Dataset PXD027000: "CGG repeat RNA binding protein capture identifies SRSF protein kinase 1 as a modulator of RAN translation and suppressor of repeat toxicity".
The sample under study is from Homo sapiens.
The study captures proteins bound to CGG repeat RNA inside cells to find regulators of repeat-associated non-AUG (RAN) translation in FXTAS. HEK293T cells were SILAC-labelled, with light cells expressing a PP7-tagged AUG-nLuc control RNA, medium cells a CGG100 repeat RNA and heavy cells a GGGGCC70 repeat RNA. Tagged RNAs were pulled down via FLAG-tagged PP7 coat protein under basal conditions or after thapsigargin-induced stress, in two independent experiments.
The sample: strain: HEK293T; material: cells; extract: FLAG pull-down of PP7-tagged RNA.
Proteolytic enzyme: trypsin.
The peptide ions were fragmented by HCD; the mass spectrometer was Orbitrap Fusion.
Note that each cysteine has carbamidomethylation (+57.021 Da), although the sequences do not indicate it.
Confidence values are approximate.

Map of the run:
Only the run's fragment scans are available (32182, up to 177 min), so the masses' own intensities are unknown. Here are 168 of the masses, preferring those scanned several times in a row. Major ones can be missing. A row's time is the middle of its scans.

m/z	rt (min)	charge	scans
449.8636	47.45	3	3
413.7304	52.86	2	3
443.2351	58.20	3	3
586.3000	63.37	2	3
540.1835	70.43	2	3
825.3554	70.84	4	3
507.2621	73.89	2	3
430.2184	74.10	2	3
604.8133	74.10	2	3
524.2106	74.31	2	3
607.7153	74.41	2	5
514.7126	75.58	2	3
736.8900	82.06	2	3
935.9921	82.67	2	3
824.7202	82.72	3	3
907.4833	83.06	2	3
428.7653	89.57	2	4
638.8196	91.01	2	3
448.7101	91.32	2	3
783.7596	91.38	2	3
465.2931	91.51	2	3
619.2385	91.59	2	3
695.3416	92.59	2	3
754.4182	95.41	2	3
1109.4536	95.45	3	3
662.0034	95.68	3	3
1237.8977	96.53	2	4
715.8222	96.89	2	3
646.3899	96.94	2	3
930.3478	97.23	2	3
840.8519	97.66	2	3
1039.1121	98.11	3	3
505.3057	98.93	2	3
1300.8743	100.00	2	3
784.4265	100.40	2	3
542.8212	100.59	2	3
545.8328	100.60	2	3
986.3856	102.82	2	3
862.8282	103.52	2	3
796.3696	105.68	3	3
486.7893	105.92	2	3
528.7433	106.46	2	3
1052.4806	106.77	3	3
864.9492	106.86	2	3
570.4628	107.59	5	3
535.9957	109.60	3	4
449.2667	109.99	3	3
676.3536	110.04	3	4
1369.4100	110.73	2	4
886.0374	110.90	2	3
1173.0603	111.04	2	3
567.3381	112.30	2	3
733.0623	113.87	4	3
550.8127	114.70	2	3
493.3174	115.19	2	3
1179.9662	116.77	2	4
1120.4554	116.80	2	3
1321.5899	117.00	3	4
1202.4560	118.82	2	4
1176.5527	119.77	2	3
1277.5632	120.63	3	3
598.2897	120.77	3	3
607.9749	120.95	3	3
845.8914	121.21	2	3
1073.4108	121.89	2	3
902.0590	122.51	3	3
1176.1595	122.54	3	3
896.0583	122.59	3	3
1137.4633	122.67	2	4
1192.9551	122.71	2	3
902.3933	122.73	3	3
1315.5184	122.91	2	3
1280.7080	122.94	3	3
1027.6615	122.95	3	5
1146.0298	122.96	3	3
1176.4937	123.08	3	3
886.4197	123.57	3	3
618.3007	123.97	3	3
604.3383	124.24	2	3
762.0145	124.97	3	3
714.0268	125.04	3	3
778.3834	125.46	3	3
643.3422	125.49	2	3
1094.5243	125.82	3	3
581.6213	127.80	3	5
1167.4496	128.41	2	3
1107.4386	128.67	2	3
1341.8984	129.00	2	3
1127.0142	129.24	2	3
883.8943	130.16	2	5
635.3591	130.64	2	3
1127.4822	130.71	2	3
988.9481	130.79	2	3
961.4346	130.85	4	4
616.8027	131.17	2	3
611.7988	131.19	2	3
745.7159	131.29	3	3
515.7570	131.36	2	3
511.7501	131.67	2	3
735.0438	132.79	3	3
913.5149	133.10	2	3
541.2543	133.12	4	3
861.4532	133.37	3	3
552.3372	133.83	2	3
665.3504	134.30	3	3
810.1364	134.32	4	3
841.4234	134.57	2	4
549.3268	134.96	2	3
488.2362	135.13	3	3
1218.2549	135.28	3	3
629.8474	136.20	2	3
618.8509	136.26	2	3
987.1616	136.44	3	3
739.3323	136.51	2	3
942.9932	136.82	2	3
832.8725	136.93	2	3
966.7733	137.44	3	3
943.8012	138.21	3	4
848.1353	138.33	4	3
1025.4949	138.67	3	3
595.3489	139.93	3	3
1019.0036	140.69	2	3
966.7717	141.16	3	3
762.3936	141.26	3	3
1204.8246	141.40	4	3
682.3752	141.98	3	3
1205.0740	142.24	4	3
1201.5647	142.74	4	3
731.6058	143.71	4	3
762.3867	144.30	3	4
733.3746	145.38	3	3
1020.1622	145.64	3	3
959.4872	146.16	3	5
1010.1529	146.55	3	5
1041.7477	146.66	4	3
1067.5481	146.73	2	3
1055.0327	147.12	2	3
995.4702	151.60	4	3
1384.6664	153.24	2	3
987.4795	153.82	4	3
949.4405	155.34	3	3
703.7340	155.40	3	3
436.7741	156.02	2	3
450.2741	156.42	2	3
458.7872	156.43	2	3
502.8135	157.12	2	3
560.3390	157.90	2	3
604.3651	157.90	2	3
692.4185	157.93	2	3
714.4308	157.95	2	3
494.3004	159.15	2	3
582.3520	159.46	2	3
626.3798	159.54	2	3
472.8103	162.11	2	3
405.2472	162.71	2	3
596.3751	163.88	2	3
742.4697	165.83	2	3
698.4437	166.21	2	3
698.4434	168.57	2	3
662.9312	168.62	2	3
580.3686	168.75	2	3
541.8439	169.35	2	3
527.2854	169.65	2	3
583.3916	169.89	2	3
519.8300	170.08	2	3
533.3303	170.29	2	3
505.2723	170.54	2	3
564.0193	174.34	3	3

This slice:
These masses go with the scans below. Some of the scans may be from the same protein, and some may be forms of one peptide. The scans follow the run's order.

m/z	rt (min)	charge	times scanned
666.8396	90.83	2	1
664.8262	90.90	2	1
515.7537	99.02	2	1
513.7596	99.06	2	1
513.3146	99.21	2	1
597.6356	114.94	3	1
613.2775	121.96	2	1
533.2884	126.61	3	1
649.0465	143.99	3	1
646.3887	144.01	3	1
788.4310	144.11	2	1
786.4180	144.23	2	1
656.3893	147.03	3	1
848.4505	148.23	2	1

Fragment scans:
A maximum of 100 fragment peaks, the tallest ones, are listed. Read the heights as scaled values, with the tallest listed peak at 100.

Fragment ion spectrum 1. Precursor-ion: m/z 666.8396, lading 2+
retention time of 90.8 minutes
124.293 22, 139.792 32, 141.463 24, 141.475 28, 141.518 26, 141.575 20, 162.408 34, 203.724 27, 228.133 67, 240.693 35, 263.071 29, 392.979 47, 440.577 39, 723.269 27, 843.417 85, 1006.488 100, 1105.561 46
Assignment: INVYYNEATGGK(+4)
Est. probability: 80%
Fragment assignments: y9 = 1006.488, y8 = 843.417, b2 = 228.133, y10 = 1105.561

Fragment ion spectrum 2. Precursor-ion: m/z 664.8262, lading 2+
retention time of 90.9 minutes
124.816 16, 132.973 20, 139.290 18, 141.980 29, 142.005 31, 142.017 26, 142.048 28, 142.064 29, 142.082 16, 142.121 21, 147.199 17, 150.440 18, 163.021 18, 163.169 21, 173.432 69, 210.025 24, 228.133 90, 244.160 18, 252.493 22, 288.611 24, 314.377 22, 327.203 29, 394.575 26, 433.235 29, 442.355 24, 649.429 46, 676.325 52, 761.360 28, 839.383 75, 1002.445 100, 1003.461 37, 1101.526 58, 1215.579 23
Assignment: INVYYNEATGGK
Est. probability: 99%
Fragment assignments: y9 = 1002.445, b2 = 228.133, y8 = 839.383, y10 = 1101.526, y7 = 676.325, b3 = 327.203, y5 = 433.235, y11 = 1215.579

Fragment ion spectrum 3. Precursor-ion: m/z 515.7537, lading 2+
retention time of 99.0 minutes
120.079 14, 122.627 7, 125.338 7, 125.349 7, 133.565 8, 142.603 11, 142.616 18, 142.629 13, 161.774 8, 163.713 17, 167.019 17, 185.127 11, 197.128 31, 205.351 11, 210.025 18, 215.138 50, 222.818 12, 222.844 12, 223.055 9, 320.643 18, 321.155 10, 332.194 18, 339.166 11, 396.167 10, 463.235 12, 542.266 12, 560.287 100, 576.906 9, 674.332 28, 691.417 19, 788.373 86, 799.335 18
Assignment: EINNPMFR(+10)
Est. probability: 99%
Fragment assignments: y4 = 560.287, y6 = 788.373, a2 = 215.138, y5 = 674.332, y2 = 332.194, immonium F = 120.079, y3 = 463.235, b3-H2O = 339.166, y1 = 185.127

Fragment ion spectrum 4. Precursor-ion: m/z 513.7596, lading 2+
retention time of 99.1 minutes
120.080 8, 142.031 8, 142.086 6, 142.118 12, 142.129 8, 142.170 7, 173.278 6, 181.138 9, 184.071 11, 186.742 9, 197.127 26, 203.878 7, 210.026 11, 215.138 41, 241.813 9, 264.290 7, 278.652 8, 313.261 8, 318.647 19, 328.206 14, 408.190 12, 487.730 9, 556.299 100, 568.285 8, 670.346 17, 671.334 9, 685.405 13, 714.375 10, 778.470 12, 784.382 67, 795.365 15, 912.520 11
Against scan 3, the neutral mass is about 3.99 Da lighter. Moved by the same mass: scan 3's y1 to 181.138, y2 to 328.206, y4 to 556.299, y5 to 670.346, y6 to 784.382.
Assignment: EINNPMFR(+6)
Est. probability: 99%
Fragment assignments: y4 = 556.299, y6 = 784.382, a2 = 215.138, y5 = 670.346, y2 = 328.206, y1 = 181.138, immonium F = 120.080, y4++ = 278.652

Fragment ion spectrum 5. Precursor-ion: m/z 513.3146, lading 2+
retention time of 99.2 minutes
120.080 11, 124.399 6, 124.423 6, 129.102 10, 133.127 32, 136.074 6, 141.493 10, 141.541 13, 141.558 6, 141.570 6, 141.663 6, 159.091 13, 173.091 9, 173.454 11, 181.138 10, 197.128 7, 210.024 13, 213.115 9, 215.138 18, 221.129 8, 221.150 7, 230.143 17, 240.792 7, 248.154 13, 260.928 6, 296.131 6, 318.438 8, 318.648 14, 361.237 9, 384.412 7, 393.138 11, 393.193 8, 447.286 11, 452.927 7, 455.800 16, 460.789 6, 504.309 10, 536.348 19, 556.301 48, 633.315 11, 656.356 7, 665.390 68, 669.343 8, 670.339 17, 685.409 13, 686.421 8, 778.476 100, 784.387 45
Assignment: DK(+4)LEEILR(+6)
Est. probability: 99%
Fragment assignments: y6 = 778.476, y5 = 665.390, y4 = 536.348, b2-H2O = 230.143, y7++ = 455.800, b2 = 248.154, y7-NH3++ = 447.286, y1 = 181.138, p-H2O++ = 504.309, b3 = 361.237

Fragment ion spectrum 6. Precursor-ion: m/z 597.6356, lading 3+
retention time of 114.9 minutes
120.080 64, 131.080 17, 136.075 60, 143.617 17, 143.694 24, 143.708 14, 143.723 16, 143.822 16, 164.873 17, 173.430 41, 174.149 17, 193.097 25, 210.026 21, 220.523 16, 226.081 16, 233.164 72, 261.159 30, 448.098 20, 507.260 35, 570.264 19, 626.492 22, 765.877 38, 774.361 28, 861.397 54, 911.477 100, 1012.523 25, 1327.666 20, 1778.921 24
Assignment: FLFENQTPAHVYYR(+6)
Est. probability: 85%
Fragment assignments: y7 = 911.477, a2 = 233.164, immonium F = 120.080, immonium Y = 136.075, y12++ = 765.877, y3 = 507.260, b2 = 261.159, y8 = 1012.523

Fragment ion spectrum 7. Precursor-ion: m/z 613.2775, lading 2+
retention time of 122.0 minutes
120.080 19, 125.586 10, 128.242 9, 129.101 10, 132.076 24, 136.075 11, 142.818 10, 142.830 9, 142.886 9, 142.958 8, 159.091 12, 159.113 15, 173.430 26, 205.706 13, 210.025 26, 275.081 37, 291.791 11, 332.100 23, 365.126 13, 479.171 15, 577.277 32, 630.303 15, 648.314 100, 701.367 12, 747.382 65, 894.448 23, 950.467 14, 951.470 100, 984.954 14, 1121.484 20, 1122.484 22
Assignment: NCGFVAFMNR(+10)
Est. probability: 99%
Fragment assignments: y5 = 648.314, y8 = 951.470, y6 = 747.382, b2 = 275.081, y4 = 577.277, b3 = 332.100, y7 = 894.448, immonium F = 120.080, b4 = 479.171, internal-CGF = 365.126

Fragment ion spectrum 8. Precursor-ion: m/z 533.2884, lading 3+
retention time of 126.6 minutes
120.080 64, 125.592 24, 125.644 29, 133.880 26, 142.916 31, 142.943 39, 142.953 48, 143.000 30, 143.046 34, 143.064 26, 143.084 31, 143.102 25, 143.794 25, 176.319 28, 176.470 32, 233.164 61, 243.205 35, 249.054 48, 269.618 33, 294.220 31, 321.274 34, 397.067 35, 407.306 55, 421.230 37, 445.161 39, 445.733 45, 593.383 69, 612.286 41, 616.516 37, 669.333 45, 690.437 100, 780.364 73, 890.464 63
Assignment: EFR(+6)PEDQPWLLR(+6)
Est. probability: 85%
Fragment assignments: y5 = 690.437, b6 = 780.364, y4 = 593.383, immonium F = 120.080, y3 = 407.306, b3-H2O = 421.230, y2 = 294.220

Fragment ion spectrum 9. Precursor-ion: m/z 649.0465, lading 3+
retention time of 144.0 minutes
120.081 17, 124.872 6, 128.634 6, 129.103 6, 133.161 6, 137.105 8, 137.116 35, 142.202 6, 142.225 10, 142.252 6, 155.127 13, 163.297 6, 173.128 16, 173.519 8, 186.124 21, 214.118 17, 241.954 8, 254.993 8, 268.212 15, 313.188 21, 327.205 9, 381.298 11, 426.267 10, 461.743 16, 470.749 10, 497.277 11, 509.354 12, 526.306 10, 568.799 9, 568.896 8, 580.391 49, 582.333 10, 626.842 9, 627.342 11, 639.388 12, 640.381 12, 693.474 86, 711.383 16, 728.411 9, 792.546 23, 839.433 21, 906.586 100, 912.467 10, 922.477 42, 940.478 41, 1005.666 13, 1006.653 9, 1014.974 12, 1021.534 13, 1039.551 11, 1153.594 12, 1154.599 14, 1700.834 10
Assignment: K(+8)TGLSSEQTVNVLAQILK(+8)
Est. probability: 99%
Fragment assignments: y8 = 906.586, y6 = 693.474, y5 = 580.391, b9-H2O = 922.477, b9 = 940.478, y1-H2O = 137.116, y7 = 792.546, internal-VNV = 313.188, b8 = 839.433, internal-VN-CO = 186.124, internal-VN = 214.118, b7 = 711.383, b9-H2O++ = 461.743, y2 = 268.212, b11 13C = 1154.599, y1 = 155.127, y9 = 1005.666, b10-H2O = 1021.534, b11 = 1153.594, y4 = 509.354, b10 = 1039.551, y3 = 381.298, b12++ 13C = 627.342, b9++ = 470.749, b6 = 582.333, internal-NVL = 327.205, b12++ = 626.842

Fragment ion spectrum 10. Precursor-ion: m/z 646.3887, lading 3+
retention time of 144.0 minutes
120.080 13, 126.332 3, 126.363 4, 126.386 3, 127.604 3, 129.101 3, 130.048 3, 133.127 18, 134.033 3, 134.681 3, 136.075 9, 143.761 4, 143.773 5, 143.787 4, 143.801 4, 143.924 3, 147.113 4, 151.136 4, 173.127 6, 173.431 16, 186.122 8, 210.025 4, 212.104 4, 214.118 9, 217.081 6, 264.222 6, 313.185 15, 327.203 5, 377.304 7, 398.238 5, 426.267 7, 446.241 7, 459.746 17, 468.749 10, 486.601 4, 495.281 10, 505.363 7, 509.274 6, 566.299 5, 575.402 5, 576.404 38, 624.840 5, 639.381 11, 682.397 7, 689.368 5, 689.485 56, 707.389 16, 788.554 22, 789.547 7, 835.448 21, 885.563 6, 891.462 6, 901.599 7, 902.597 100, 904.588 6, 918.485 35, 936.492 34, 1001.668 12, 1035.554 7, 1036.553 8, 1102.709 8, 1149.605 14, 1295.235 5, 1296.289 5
Assignment: K(+4)TGLSSEQTVNVLAQILK(+4)
Est. probability: 99%
Fragment assignments: y8 = 902.597, y6 = 689.485, y5 = 576.404, b9-H2O = 918.485, b9 = 936.492, y7 = 788.554, b8 = 835.448, y1-H2O = 133.127, b9-H2O++ = 459.746, b7 = 707.389, internal-VNV = 313.185, b11 = 1149.605, y9 = 1001.668, b9++ = 468.749, internal-VN = 214.118, y10 = 1102.709, b10 13C = 1036.553, internal-VN-CO = 186.122, b10 = 1035.554, y4 = 505.363, y3 = 377.304, y2 = 264.222, b10-H2O++ = 509.274, y8-NH3 = 885.563, internal-SE = 217.081, internal-NVL = 327.203, b7-H2O = 689.368, b12++ = 624.840, internal-NVLA = 398.238, b11-H2O++ = 566.299, y1 = 151.136

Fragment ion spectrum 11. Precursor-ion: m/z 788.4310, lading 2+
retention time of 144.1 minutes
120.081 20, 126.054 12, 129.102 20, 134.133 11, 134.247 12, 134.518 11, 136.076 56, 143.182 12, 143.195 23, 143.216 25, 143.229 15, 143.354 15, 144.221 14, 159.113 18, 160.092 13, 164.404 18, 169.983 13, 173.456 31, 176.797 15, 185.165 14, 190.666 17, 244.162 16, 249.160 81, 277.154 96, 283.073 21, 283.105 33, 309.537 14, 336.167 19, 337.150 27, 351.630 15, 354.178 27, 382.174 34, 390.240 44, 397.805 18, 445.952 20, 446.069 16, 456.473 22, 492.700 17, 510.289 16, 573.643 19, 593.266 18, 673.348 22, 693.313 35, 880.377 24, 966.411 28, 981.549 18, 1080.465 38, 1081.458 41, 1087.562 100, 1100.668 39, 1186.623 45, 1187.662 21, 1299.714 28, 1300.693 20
Assignment: LYLVSDVLYNSSAK(+4)
Est. probability: 80%
Fragment assignments: y10 = 1087.562, b2 = 277.154, a2 = 249.160, immonium Y = 136.076, y11 = 1186.623, b3 = 390.240, y12 = 1299.714, y6 = 673.348, y5 = 510.289

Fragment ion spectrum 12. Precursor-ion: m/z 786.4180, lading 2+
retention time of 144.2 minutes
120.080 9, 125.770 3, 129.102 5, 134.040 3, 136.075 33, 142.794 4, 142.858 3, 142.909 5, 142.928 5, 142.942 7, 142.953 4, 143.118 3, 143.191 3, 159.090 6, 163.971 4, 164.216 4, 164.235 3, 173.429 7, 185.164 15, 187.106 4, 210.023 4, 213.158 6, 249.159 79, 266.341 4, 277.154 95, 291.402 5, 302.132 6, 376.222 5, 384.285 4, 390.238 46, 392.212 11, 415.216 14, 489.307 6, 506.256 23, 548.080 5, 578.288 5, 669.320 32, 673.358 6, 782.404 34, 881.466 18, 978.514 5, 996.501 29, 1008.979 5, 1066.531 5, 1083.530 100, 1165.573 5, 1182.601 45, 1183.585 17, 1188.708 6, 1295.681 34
Assignment: LYLVSDVLYNSSAK
Est. probability: 99%
Fragment assignments: y10 = 1083.530, b2 = 277.154, a2 = 249.159, b3 = 390.238, y11 = 1182.601, y12 = 1295.681, y7 = 782.404, immonium Y = 136.075, y6 = 669.320, y9 = 996.501, y5 = 506.256, y8 = 881.466, internal-LV-CO = 185.164, internal-LVSD = 415.216, y4 = 392.212, internal-LV = 213.158, internal-VSD = 302.132, b6-H2O = 673.358, b4 = 489.307, y11-NH3 = 1165.573, internal-YLV = 376.222, y1-H2O = 129.102, internal-VS = 187.106

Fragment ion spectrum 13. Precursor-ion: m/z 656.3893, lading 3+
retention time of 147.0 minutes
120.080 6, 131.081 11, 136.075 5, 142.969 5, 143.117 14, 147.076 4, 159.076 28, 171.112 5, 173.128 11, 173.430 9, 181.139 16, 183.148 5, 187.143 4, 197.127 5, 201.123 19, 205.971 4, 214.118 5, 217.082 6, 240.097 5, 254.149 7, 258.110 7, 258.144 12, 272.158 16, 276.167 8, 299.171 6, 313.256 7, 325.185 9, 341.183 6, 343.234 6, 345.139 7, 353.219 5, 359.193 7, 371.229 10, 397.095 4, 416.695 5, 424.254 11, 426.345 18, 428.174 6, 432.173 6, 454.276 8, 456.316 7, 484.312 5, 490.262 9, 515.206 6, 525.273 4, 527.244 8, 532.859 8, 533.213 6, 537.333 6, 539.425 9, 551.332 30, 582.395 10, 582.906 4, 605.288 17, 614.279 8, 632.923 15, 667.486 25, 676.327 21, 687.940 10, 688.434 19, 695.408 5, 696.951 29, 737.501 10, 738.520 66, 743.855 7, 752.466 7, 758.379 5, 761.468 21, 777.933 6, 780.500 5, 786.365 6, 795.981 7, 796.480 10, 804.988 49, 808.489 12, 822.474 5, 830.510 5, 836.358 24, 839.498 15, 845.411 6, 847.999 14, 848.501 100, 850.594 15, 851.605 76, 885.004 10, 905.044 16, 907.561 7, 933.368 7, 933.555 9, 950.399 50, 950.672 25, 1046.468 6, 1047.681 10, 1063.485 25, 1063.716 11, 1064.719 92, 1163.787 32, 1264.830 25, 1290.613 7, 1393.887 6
Assignment: TGLSSEQTVNVLAQILK(+4)R(+6)
Est. probability: 99%
Fragment assignments: y15++ = 848.501, y9 = 1064.719, y7 = 851.605, y6 = 738.520, y14++ = 804.988, y10 = 1163.787, y12++ = 696.951, b2 = 159.076, y11 = 1264.830, y5 = 667.486, y8 = 950.672, y13++ = 761.468, internal-LS = 201.123, y12-NH3++ = 688.434, y3 = 426.345, y1 = 181.139, b3 = 272.158, y16++ = 905.044, y15-H2O++ = 839.498, y11++ = 632.923, internal-GL-CO = 143.117, internal-GLS = 258.144, a2 = 131.081, internal-LS-CO = 173.128, y10++ = 582.395, y12-H2O++ = 687.940, b17-H2O++ = 885.004, y9-NH3 = 1047.681, y14-NH3++ = 796.480, y4 = 539.425, y17++ = 933.555, y9++ = 532.859, y14-H2O++ = 795.981, internal-SEQ = 345.139, b4 = 359.193, b3-H2O = 254.149, y13-H2O++ = 752.466, internal-EQ = 258.110, y2 = 313.256, internal-SSEQ = 432.173, internal-SE = 217.082, b4-H2O = 341.183, b8-H2O = 786.365, internal-VN = 214.118, internal-EQ-H2O = 240.097, internal-GL = 171.112

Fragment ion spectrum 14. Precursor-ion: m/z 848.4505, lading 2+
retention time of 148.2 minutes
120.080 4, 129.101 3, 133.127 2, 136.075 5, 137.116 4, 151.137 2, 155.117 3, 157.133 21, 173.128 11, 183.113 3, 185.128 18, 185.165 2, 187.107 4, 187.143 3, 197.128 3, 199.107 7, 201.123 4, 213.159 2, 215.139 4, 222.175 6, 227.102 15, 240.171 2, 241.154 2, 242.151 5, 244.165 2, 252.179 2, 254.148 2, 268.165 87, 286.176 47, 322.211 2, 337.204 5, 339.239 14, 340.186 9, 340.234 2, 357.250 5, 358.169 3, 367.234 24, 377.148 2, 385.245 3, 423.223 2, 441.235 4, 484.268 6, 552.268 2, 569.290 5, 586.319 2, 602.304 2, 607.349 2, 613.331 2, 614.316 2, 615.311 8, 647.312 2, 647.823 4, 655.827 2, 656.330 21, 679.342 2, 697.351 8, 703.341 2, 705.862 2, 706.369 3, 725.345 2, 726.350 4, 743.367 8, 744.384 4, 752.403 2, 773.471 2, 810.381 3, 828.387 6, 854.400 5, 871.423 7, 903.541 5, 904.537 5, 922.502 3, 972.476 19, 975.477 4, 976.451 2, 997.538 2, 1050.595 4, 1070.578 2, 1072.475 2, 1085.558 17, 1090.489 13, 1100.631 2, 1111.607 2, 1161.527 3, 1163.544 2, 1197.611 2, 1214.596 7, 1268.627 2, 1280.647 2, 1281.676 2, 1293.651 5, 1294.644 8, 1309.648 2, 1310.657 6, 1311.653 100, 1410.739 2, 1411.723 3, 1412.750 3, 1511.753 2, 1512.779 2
Assignment: ALTVPELTQQMFDAK(+4)
Est. probability: 99%
Fragment assignments: y11 = 1311.653, b3-H2O = 268.165, b3 = 286.176, b4-H2O = 367.234, y11++ = 656.330, a2 = 157.133, y8 = 972.476, b2 = 185.128, y9 = 1085.558, internal-PE = 227.102, internal-TV-CO = 173.128, internal-PEL = 340.186, y12-NH3++ = 697.351, y5 = 615.311, y6 = 743.367, y11-NH3 = 1294.644, internal-PE-CO = 199.107, y7 = 871.423, y10 = 1214.596, y2 = 222.175, y4 = 484.268, y7-NH3 = 854.400, y11-H2O = 1293.651, a4 = 357.250, internal-PELTQ = 569.290, y3 = 337.204, y6-NH3 = 726.350, internal-TV = 201.123, internal-PELT = 441.235, y11-NH3++ = 647.823, immonium F = 120.080, internal-LT = 215.139, internal-LT-CO = 187.143, internal-VP = 197.128, internal-TQQ = 358.169, b4 = 385.245, y12++ 13C = 706.369, internal-TV-H2O = 183.113, y1 = 151.137, y12 = 1410.739, y13 = 1511.753, y12++ = 705.862, y1-H2O = 133.127

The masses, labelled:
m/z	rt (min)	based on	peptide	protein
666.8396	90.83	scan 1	INVYYNEATGGK(+4) (uncertain)	TUBB4B, if the peptide is right
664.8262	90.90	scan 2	INVYYNEATGGK	TUBB4B
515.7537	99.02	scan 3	EINNPMFR(+10)	U2SURP
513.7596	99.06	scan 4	EINNPMFR(+6)	U2SURP
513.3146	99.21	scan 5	DK(+4)LEEILR(+6)	U2SURP (or a close relative)
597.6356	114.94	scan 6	FLFENQTPAHVYYR(+6)	U2SURP
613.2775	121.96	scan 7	NCGFVAFMNR(+10)	U2SURP
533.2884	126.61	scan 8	EFR(+6)PEDQPWLLR(+6)	GTF2F1
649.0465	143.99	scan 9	K(+8)TGLSSEQTVNVLAQILK(+8)	GTF2F1
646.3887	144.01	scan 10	K(+4)TGLSSEQTVNVLAQILK(+4)	GTF2F1
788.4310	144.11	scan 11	LYLVSDVLYNSSAK(+4) (uncertain)	U2SURP, if the peptide is right
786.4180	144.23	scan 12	LYLVSDVLYNSSAK	U2SURP
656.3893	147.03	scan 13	TGLSSEQTVNVLAQILK(+4)R(+6)	GTF2F1
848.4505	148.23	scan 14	ALTVPELTQQMFDAK(+4)	TUBB4B (or a close relative)

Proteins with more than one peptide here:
- Scans 2 and 14: 2 peptides of Tubulin beta-4B chain (TUBB4B, P68371). These scans cover residues 47-58 and 283-297 of its 445 residues. 1 of the peptides could also come from a close relative. Scan 1 may belong here too.
- Scans 3, 4, 5, 6, 7 and 12: 5 peptides of U2 snRNP-associated SURP motif-containing protein (U2SURP, O15042). These scans cover residues 319-328, 453-474, 540-547 and 595-608 of its 1029 residues. 1 of the peptides could also come from a close relative. Scan 11 may belong here too.
- Scans 8, 9, 10 and 13: 3 peptides of General transcription factor IIF subunit 1 (GTF2F1, P35269). These scans cover residues 90-101 and 481-499 of its 517 residues.